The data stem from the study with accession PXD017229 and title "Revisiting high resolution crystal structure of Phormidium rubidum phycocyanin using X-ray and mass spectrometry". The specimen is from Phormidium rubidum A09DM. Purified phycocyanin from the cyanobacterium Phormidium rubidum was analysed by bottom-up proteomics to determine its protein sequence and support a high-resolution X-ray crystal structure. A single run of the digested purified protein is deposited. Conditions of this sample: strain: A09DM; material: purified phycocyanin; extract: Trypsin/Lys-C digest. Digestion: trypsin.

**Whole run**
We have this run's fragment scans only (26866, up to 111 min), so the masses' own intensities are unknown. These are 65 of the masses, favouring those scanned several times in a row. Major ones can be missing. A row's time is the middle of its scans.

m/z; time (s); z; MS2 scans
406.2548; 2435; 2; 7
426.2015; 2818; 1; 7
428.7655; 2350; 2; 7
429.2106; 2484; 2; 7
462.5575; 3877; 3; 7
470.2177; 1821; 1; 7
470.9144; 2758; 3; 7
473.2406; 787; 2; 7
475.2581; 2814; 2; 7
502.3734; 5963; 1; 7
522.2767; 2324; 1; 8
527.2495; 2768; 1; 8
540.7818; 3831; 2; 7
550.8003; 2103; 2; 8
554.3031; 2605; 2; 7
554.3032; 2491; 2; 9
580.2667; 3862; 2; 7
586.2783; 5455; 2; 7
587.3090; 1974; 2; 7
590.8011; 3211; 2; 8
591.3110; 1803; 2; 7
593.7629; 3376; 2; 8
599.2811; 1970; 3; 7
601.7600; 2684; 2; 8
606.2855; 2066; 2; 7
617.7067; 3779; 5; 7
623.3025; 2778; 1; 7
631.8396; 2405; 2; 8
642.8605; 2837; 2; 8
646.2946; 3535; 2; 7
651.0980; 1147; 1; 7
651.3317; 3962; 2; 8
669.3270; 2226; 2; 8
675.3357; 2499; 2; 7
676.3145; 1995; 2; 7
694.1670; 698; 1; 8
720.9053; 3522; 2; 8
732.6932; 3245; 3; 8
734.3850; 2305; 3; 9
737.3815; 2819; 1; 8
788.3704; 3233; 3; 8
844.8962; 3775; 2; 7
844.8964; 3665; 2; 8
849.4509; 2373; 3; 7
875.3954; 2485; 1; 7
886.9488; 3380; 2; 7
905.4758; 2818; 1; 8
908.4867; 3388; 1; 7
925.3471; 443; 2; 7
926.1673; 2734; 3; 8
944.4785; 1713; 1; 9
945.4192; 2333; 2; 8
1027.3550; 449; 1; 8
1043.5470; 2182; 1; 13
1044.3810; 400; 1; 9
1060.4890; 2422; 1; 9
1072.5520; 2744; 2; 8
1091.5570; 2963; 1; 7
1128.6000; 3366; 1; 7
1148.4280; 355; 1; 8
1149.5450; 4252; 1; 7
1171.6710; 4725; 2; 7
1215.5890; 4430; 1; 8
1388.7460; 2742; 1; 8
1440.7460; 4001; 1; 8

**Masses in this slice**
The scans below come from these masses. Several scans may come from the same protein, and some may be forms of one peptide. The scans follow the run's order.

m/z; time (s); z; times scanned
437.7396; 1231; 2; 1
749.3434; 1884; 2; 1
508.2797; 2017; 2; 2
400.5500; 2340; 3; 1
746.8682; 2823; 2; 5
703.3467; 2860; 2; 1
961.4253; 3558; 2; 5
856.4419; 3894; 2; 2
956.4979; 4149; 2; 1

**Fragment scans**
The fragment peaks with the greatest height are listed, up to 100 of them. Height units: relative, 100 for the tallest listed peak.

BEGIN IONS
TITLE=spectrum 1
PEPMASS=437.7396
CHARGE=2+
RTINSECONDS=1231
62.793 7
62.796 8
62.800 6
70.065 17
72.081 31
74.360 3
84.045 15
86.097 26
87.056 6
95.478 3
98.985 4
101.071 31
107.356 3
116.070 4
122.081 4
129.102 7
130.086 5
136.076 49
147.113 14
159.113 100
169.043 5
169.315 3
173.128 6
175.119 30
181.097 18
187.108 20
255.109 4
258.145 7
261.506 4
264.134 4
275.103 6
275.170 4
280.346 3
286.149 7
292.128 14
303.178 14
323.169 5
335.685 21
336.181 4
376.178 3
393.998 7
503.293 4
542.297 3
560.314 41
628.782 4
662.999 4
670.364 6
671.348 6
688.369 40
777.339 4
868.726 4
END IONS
Possible identities:
- SVQGSIQR, 99%
Protein: Phycoerythrin Alpha subunit (cpeA, A0A0E3W010, Phormidium rubidum)
Fragment assignments:
159.113  a2
560.314  y5
688.369  y6
101.071  immonium Q
72.081  immonium V
175.119  y1
86.097  immonium L/I
335.685  y6-H2O++
187.108  b2
84.045  immonium Q-NH3
303.178  y2
258.145  int GSI
286.149  y2-NH3
671.348  y6-NH3
670.364  y6-H2O
503.293  y4

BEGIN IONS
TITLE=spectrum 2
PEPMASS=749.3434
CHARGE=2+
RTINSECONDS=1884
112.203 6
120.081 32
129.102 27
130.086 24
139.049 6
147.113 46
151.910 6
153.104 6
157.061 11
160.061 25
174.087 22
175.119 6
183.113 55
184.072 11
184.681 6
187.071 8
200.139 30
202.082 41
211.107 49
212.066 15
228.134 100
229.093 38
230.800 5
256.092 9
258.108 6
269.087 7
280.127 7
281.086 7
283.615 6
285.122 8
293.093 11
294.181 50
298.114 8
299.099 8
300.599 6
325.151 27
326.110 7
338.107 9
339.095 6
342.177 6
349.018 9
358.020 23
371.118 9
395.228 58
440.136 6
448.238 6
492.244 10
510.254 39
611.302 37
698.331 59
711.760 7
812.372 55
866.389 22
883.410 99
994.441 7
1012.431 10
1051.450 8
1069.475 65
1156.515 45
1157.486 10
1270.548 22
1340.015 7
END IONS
Possible identities:
- LNNSGEANSTDTFK, 99%
Protein: Phycoerythrin Alpha subunit (cpeA, A0A0E3W010, Phormidium rubidum)
Fragment assignments:
228.134  b2
883.410  y8
1069.475  y10
698.331  y6
395.228  y3
812.372  y7
294.181  y2
211.107  b2-NH3
147.113  y1
1156.515  y11
202.082  int NS
510.254  y4
229.093  int NN
611.302  y5
120.081  immonium F
200.139  a2
129.102  y1-H2O
325.151  b3-NH3
130.086  y1-NH3
866.389  y8-NH3
174.087  int NS-CO
1270.548  y12
184.072  int NS-H2O
492.244  y4-H2O
187.071  int GE
994.441  y9-H2O
258.108  int GEA
342.177  b3

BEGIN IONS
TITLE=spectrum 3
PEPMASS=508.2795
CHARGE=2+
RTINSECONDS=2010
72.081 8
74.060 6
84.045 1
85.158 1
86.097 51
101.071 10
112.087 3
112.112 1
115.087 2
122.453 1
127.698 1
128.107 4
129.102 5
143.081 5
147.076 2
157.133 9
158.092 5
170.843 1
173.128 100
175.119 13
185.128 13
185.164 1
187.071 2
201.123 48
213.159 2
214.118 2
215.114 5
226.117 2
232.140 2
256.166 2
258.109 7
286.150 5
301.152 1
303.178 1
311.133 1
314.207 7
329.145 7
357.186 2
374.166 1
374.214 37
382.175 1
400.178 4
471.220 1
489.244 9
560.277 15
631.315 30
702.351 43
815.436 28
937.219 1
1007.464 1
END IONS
Possible identities:
- TVIAAADAAGR, 99%
Protein: Phycoerythrin Alpha subunit (cpeA, A0A0E3W010, Phormidium rubidum)
Fragment assignments:
173.128  a2
86.097  immonium L/I
201.123  b2
702.351  y8
374.214  y4
631.315  y7
815.436  y9
560.277  y6
175.119  y1
185.128  int IA
489.244  y5
157.133  int IA-CO
72.081  immonium V
329.145  int AAAD
258.109  int AAD
314.207  b3
74.060  a1
158.092  y1-NH3
215.114  y2-NH3
143.081  int AA
286.150  y3-NH3
112.087  immonium R-NH3
115.087  int AA-CO
256.166  int IAA
187.071  int AD
214.118  int AAA
357.186  y4-NH3
232.140  y2
213.159  int VI
303.178  y3
185.164  int VI-CO

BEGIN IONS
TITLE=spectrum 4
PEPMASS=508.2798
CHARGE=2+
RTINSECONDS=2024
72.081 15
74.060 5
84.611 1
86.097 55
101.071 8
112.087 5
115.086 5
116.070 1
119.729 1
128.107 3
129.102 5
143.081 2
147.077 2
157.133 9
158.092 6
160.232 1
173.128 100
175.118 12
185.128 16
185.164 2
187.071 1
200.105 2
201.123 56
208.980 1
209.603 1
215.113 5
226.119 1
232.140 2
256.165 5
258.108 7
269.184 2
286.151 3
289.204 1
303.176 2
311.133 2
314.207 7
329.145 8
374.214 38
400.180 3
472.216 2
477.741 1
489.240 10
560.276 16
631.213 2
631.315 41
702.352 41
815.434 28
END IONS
Same precursor as scan 3 and at about the same time. Shared peaks include scan 3's y2, y3, y4, y5, y6, y7, y8 and y9.
Possible identities:
- TVIAAADAAGR, 99%
Protein: Phycoerythrin Alpha subunit (cpeA, A0A0E3W010, Phormidium rubidum)
Fragment assignments:
173.128  a2
201.123  b2
86.097  immonium L/I
702.352  y8
631.315  y7
374.214  y4
815.434  y9
560.276  y6
185.128  int IA
72.081  immonium V
175.118  y1
489.240  y5
157.133  int IA-CO
329.145  int AAAD
314.207  b3
258.108  int AAD
158.092  y1-NH3
256.165  int IAA
215.113  y2-NH3
112.087  immonium R-NH3
115.086  int AA-CO
74.060  a1
286.151  y3-NH3
472.216  y5-NH3
143.081  int AA
303.176  y3
232.140  y2
187.071  int AD

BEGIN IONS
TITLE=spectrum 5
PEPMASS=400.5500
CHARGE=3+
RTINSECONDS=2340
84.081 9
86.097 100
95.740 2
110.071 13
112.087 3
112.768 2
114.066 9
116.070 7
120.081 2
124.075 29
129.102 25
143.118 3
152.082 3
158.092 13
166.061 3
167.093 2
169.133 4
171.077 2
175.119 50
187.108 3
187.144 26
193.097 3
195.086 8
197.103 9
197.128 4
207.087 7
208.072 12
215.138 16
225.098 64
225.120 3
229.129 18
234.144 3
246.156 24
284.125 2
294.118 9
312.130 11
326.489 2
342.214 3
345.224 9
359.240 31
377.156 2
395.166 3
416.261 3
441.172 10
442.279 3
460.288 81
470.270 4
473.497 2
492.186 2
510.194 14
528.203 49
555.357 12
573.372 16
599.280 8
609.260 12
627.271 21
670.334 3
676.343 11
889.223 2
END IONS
Possible identities:
- SHSTDVITLAR, 70%
Fragment assignments:
86.097  immonium L/I
460.288  y4
225.098  b2
175.119  y1
528.203  b5
359.240  y3
187.144  int IT-CO
246.156  y2
627.271  b6
229.129  y2-NH3
215.138  int IT
573.372  y5
510.194  b5-H2O
110.071  immonium H
158.092  y1-NH3
609.260  b6-H2O
555.357  y5-H2O
312.130  b3
441.172  int HSTD
294.118  b3-H2O
197.103  a2
599.280  a6
207.087  b2-H2O
197.128  int IT-H2O
442.279  y4-H2O
395.166  b4-H2O
342.214  y3-NH3
112.087  immonium R-NH3

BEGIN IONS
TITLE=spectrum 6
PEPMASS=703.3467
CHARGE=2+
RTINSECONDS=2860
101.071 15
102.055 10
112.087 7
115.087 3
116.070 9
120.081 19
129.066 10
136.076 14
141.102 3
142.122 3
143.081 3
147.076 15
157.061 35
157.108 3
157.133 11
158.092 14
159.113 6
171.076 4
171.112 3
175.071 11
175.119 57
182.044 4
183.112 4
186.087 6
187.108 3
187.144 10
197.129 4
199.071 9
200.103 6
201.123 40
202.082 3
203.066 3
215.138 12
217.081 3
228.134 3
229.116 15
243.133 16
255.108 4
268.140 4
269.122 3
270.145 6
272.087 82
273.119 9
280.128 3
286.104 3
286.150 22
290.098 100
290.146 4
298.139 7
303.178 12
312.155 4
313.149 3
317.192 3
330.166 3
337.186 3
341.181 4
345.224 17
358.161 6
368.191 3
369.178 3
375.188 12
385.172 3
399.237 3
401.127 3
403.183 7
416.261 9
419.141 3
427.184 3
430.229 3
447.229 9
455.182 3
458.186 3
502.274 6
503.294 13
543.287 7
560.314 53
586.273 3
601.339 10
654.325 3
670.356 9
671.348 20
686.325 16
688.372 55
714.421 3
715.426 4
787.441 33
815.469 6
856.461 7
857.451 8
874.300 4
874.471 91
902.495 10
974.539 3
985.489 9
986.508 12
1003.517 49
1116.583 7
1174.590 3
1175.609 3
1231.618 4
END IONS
Against scan 1, this peptide measures about 531.21 Da heavier. Recurring here: scan 1's y1, y2, y4, y5 and y6.
Possible identities:
- SSDLESVQGSIQR, 99%
Protein: Phycoerythrin Alpha subunit (cpeA, A0A0E3W010, Phormidium rubidum)
Fragment assignments:
290.098  b3
874.471  y8
272.087  b3-H2O
175.119  y1
688.372  y6
560.314  y5
1003.517  y9
201.123  int SI
157.061  b2-H2O
787.441  y7
286.150  y2-NH3
671.348  y6-NH3
243.133  int LE
229.116  int DL
147.076  a2
101.071  immonium Q
158.092  y1-NH3
503.294  y4
215.138  int LE-CO
375.188  a4
303.178  y2
175.071  b2
102.055  immonium E
416.261  y3
199.071  int ES-H2O
273.119  int QGS
670.356  y6-H2O
857.451  y8-NH3
112.087  immonium R-NH3
543.287  y5-NH3
403.183  b4
856.461  y8-H2O
186.087  int QG
358.161  int DLE
159.113  int SV-CO
255.108  int QGS-H2O
1231.618  y11
312.155  int LES-H2O
183.112  int SI-H2O
385.172  b4-H2O
399.237  y3-NH3
157.108  y1-H2O
187.108  int SV
203.066  int SD
330.166  int LES
217.081  int ES
228.134  int VQ

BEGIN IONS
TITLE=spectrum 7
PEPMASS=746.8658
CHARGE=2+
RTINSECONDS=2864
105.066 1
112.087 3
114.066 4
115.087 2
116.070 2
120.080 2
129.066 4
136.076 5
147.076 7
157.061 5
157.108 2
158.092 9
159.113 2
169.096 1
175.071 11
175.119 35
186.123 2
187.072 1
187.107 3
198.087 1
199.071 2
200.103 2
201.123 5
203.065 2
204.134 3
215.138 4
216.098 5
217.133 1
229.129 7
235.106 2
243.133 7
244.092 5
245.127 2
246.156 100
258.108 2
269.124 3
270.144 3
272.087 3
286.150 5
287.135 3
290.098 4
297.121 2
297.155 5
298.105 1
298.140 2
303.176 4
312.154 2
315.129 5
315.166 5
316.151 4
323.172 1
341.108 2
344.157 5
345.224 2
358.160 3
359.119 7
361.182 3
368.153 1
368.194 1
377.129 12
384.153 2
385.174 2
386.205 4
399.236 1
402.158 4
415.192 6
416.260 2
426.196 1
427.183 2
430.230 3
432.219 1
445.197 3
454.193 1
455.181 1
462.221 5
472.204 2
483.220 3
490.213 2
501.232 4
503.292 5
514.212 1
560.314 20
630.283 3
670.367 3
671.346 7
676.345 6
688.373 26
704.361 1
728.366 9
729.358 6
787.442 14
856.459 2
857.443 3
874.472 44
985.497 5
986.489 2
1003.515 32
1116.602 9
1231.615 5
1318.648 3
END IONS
Compared with scan 6, this peptide measures about 87.04 Da heavier. The peaks in common include that scan's y3, y4, y5, y6, y7, y8, y9 and y11. Moved by the same mass: scan 6's b3 to 377.129 (b4 here), b4 to 490.213 (b5 here).
Possible identities:
- SSSDLESVQGSIQR, 99%
Protein: Phycoerythrin Alpha subunit (cpeA, A0A0E3W010, Phormidium rubidum)
Fragment assignments:
874.472  y8
175.119  y1
1003.515  y9
688.373  y6
560.314  y5
787.442  y7
377.129  b4
175.071  b2
158.092  y1-NH3
1116.602  y10
359.119  b4-H2O
147.076  a2
243.133  int LE
671.346  y6-NH3
315.166  int SVQ
462.221  a5
201.123  int SI
286.150  y2-NH3
985.497  y9-H2O
297.155  int SVQ-H2O
1231.615  y11
157.061  b2-H2O
503.292  y4
244.092  b3-H2O
290.098  int SSD
386.205  int QGSI
215.138  int LE-CO
303.176  y2
316.151  int SDL
272.087  int SSD-H2O
112.087  immonium R-NH3
1318.648  y12
187.107  int SV
670.367  y6-H2O
358.160  int DLE
857.443  y8-NH3
298.140  int SDL-H2O
986.489  y9-NH3
157.108  y1-H2O
856.459  y8-H2O
203.065  int SD
159.113  int SV-CO
472.204  b5-H2O
490.213  b5
416.260  y3
399.236  y3-NH3
169.096  int SV-H2O

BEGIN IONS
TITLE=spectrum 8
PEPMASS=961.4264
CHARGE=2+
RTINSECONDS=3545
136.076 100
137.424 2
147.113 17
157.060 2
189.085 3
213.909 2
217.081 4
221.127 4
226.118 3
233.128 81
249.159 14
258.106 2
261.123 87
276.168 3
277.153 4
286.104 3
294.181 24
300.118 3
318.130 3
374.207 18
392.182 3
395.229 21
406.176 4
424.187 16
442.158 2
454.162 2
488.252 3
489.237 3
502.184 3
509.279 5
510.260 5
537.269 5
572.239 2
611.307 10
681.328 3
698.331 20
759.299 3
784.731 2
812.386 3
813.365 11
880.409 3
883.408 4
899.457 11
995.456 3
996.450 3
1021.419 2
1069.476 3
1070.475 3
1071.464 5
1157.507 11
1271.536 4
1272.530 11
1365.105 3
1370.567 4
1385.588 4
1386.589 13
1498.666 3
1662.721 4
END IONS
Relative to scan 2, the neutral mass is about 424.17 Da heavier. The peaks in common include that scan's y1, y2, y3, y4, y5 and y6.
Possible identities:
- YPYLNNSGEAN(deam)STDTFK, 55%
- YPYLNN(deam)SGEANSTDTFK, 20%
These differ only in where the modification sits.
Protein: Phycoerythrin Alpha subunit (cpeA, A0A0E3W010, Phormidium rubidum), if the peptide is right
Fragment assignments, taking the likeliest candidate:
136.076  immonium Y
261.123  b2
233.128  a2
294.181  y2
395.229  y3
698.331  y6
374.207  int PYL
147.113  y1
424.187  b3
813.365  y7
1157.507  y11
611.307  y5
509.279  a4
510.260  y4
537.269  b4
277.153  y2-NH3
1271.536  y12
406.176  b3-H2O
217.081  int TD
1385.588  y13
1070.475  y10
1498.666  y14
318.130  int TDT
488.252  int PYLN
300.118  int TDT-H2O
189.085  int ST
276.168  y2-H2O
1021.419  b9-NH3

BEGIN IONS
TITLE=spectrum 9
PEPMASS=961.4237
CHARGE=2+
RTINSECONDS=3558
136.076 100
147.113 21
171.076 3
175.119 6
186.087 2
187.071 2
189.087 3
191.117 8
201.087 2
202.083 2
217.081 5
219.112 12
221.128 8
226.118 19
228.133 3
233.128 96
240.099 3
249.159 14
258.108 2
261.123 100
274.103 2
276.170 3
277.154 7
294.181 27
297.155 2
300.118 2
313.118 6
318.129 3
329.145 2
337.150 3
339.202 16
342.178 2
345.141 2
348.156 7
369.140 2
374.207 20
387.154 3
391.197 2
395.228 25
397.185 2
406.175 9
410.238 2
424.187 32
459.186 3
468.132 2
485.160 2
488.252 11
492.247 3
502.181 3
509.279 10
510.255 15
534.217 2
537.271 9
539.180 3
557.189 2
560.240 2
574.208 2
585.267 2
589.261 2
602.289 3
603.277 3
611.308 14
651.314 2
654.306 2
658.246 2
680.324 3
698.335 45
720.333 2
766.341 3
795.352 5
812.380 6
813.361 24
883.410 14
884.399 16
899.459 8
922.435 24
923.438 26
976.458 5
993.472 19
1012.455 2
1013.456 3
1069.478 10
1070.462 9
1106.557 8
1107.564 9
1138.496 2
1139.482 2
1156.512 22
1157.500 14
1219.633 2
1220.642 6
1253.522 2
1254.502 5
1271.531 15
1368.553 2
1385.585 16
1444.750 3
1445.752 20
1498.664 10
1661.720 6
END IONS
Relative to scan 2, the neutral mass is about 424.16 Da heavier. Recurring here: that scan's y3, y4, y5, y6, y7, y8, y10 and y11. Moved by the same mass: that scan's b3 to 766.341 (b6 here).
Possible identities:
- YPYLNN(deam)SGEANSTDTFK, 95%
Protein: Phycoerythrin Alpha subunit (cpeA, A0A0E3W010, Phormidium rubidum)
Fragment assignments:
261.123  b2
136.076  immonium Y
233.128  a2
698.335  y6
424.187  b3
294.181  y2
395.228  y3
1156.512  y11
147.113  y1
374.207  int PYL
1385.585  y13
1271.531  y12
510.255  y4
883.410  y8
611.308  y5
488.252  int PYLN
1498.664  y14
509.279  a4
1069.478  y10
537.271  b4
406.175  b3-H2O
277.154  y2-NH3
812.380  y7
1661.720  y15
217.081  int TD
795.352  y7-NH3
1254.502  y12-NH3
680.324  y6-H2O
189.087  int ST
766.341  b6
240.099  int GEA-H2O
318.129  int TDT
492.247  y4-H2O
276.170  y2-H2O
603.277  int PYLNN(deam)
1013.456  y9 13C
171.076  int ST-H2O
228.133  int LN
202.083  int NS
1368.553  y13-NH3
651.314  b5
274.103  int SGE
201.087  int EA
258.108  int GEA
300.118  int TDT-H2O
187.071  int GE
1012.455  y9
1253.522  y12-H2O
1139.482  y11-NH3
391.197  int YLN
345.141  int SGEA
186.087  int AN
1138.496  y11-H2O

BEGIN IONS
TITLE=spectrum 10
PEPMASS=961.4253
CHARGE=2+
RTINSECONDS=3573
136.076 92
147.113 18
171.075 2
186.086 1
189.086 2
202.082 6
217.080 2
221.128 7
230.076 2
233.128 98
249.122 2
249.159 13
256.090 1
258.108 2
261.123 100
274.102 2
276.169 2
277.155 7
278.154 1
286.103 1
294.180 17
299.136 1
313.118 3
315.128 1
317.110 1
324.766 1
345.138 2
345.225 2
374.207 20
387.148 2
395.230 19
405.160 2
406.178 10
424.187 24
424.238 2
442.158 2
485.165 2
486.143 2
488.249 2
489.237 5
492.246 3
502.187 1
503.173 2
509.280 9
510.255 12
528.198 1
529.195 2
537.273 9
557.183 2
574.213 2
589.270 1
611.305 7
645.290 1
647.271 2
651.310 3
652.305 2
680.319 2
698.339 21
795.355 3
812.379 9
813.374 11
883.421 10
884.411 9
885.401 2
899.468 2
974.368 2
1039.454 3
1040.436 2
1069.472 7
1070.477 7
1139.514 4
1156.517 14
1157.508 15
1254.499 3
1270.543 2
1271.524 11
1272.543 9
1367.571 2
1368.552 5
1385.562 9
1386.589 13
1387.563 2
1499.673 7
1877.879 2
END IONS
The same precursor as scan 9 and at about the same time. Recurring here: that scan's y5, y6, y7, y8, y10, y11, y12 and y13.
Possible identities:
- YPYLNN(deam)SGEANSTDTFK, 85%
- YPYLN(deam)NSGEANSTDTFK, 5%
These differ only in where the modification sits.
Protein: Phycoerythrin Alpha subunit (cpeA, A0A0E3W010, Phormidium rubidum)
Fragment assignments, taking the likeliest candidate:
261.123  b2
233.128  a2
136.076  immonium Y
424.187  b3
698.339  y6
374.207  int PYL
395.230  y3
147.113  y1
294.180  y2
1156.517  y11
510.255  y4
1271.524  y12
883.421  y8
406.178  b3-H2O
509.280  a4
1385.562  y13
537.273  b4
812.379  y7
611.305  y5
277.155  y2-NH3
221.128  int TF-CO
1070.477  y10 13C
1069.472  y10
202.082  int NS
1368.552  y13-NH3
492.246  y4-H2O
651.310  b5
1254.499  y12-NH3
1039.454  b9
795.355  y7-NH3
1367.571  y13-H2O
217.080  int TD
405.160  int STDT
258.108  int GEA
488.249  int PYLN
680.319  y6-H2O
249.122  int TF
189.086  int ST
274.102  int SGE
230.076  int NN(deam)
276.169  y2-H2O
171.075  int ST-H2O
345.138  int SGEA
317.110  int NN(deam)S
186.086  int AN
315.128  int EAN

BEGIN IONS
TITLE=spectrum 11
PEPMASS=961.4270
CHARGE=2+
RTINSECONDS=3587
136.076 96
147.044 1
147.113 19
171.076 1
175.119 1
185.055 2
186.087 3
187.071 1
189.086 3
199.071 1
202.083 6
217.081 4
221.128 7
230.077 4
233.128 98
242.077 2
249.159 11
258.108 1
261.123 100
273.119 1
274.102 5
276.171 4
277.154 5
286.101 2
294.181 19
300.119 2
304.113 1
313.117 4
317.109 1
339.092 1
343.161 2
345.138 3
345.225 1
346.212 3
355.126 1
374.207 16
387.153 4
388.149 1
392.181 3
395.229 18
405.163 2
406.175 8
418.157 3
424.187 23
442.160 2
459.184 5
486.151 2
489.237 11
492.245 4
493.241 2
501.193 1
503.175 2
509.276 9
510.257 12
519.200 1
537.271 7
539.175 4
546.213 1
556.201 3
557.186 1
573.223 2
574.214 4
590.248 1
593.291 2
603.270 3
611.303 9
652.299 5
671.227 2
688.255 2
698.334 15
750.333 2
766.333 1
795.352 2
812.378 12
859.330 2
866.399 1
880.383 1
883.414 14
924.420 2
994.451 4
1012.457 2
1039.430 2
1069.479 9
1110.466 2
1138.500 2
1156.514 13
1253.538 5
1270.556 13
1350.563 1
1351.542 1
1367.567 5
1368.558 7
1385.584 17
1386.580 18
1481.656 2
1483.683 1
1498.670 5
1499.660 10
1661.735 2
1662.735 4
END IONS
The same precursor as scan 10 and at about the same time. A modification may sit on another residue here, which would move the fragments between the two sites. Recurring here: scan 10's y4, y5, y6, y7, y8, y10, y11 and y13.
Possible identities:
- YPYLN(deam)NSGEANSTDTFK, 99%
Protein: Phycoerythrin Alpha subunit (cpeA, A0A0E3W010, Phormidium rubidum)
Fragment assignments:
261.123  b2
233.128  a2
136.076  immonium Y
424.187  b3
147.113  y1
294.181  y2
395.229  y3
1386.580  y13 13C
1385.584  y13
374.207  int PYL
698.334  y6
883.414  y8
1270.556  y12
1156.514  y11
812.378  y7
510.257  y4
489.237  int PYLN(deam)
509.276  a4
1069.479  y10
611.303  y5
406.175  b3-H2O
537.271  b4
1368.558  y13-NH3
202.083  int NS
274.102  int SGE
1498.670  y14
652.299  b5
277.154  y2-NH3
1253.538  y12-NH3
1367.567  y13-H2O
230.077  int N(deam)N
217.081  int TD
994.451  y9-H2O
276.171  y2-H2O
492.245  y4-H2O
186.087  int AN
418.157  int NSTD
189.086  int ST
392.181  int YLN(deam)
345.138  int SGEA
593.291  y5-H2O
1012.457  y9
1661.735  y15
343.161  int LN(deam)N
286.101  int STD-H2O
1039.430  b9
795.352  y7-NH3
1110.466  b10
405.163  int STDT
1138.500  y11-H2O
258.108  int GEA
171.076  int ST-H2O
273.119  int ANS
766.333  b6
317.109  int N(deam)NS
187.071  int GE
199.071  int TD-H2O
304.113  int STD

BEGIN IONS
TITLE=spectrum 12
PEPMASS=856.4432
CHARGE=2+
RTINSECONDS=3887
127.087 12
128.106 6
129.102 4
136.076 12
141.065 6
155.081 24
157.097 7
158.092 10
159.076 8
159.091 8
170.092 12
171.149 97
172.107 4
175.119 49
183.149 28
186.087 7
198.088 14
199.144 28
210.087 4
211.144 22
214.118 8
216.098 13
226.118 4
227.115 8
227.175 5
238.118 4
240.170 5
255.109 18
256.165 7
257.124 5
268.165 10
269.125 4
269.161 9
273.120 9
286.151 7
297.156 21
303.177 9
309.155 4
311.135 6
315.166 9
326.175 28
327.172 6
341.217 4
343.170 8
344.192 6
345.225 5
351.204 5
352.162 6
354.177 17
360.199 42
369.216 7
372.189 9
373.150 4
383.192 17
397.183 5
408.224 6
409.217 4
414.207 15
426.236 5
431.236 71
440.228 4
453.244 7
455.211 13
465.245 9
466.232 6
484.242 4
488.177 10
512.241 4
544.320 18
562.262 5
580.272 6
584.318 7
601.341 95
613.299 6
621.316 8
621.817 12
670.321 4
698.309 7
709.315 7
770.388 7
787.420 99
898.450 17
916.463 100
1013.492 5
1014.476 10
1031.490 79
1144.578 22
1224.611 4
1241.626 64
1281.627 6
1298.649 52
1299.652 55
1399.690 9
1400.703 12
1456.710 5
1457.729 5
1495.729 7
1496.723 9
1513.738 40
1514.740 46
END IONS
Possible identities:
- VVGGTGPLDEWGIAGQR, 99%
Protein: Phycoerythrin Alpha subunit (cpeA, A0A0E3W010, Phormidium rubidum)
Fragment assignments:
916.463  y8
787.420  y7
171.149  a2
601.341  y6
1031.490  y9
431.236  y4
1241.626  y11
1299.652  y12 13C
1298.649  y12
175.119  y1
1514.740  y15 13C
360.199  y3
1513.738  y15
183.149  int PL-CO
199.144  b2
155.081  int GP
1144.578  y10
211.144  int PL
544.320  y5
383.192  int GPLD
898.450  y8-H2O
414.207  y4-NH3
198.088  int GGT-H2O
455.211  int PLDE
216.098  int GGT
127.087  int GP-CO
621.817  y11++ 13C
1400.703  y13 13C
268.165  int GPL
158.092  y1-NH3
488.177  int DEWG
273.120  int GGTG
315.166  int VGGT
303.177  y2
1496.723  y15-NH3
1399.690  y13
621.316  y11++
343.170  y3-NH3
214.118  int VGG
159.091  immonium W
159.076  int GT
584.318  y6-NH3
1495.729  y15-H2O
770.388  y7-NH3
698.309  int PLDEWG
369.216  int TGPL
186.087  int GQ
453.244  b6-H2O
157.097  int VG
256.165  b3
286.151  y2-NH3
141.065  int GT-H2O
257.124  int AGQ
1456.710  y14
129.102  int VG-CO
373.150  int EWG

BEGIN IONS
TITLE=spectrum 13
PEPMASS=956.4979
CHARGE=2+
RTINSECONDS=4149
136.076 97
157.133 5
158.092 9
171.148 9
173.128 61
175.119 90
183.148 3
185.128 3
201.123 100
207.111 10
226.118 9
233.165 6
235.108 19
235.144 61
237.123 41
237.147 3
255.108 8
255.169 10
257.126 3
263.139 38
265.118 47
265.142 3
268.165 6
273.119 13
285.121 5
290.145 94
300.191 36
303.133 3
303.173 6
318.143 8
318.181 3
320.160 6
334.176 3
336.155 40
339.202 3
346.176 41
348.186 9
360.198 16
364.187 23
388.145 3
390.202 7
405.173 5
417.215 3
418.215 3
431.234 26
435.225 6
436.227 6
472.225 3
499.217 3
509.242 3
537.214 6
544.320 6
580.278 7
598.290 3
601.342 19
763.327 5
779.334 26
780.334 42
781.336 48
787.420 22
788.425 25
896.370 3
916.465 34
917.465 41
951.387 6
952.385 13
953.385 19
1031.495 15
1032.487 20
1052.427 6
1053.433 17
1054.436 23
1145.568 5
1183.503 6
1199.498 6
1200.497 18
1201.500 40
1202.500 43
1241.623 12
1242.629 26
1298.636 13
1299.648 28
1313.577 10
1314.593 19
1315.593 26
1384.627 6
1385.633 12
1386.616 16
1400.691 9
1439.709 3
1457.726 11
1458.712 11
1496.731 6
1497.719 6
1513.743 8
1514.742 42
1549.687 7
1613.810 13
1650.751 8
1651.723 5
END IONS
Against scan 12, this peptide measures about 200.11 Da heavier. Recurring here: that scan's y5, y6, y7, y8, y9, y11, y12 and y15.
Possible identities:
- SLVVGGTGPLDEWGIAGQR, 99%
Protein: Phycoerythrin Alpha subunit (cpeA, A0A0E3W010, Phormidium rubidum)
Fragment assignments:
201.123  b2
175.119  y1
173.128  a2
300.191  b3
916.465  y8
431.234  y4
787.420  y7
601.342  y6
360.198  y3
1031.495  y9
1298.636  y12
273.119  int GGTG
1241.623  y11
158.092  y1-NH3
1513.743  y15
1496.731  y15-NH3
544.320  y5
268.165  int GPL
303.173  y2
257.126  int AGQ
1439.709  y14-NH3

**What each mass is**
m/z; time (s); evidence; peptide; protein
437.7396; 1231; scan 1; SVQGSIQR; cpeA
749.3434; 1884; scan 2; LNNSGEANSTDTFK; cpeA
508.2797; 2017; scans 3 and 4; TVIAAADAAGR; cpeA
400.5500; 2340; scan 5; SHSTDVITLAR (uncertain); -
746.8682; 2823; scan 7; SSSDLESVQGSIQR; cpeA
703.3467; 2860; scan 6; SSDLESVQGSIQR; cpeA
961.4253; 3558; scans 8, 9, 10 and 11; YPYLN(deam)NSGEANSTDTFK; cpeA
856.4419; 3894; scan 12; VVGGTGPLDEWGIAGQR; cpeA
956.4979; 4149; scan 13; SLVVGGTGPLDEWGIAGQR; cpeA

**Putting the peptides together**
- Scans 1, 2, 3, 4, 6, 7, 9, 10, 11, 12 and 13: 8 peptides of Phycoerythrin Alpha subunit (cpeA, A0A0E3W010, Phormidium rubidum). These scans cover residues 7-17, 20-33, 63-79 and 96-114 of its 160 residues. Scan 8 may belong here too.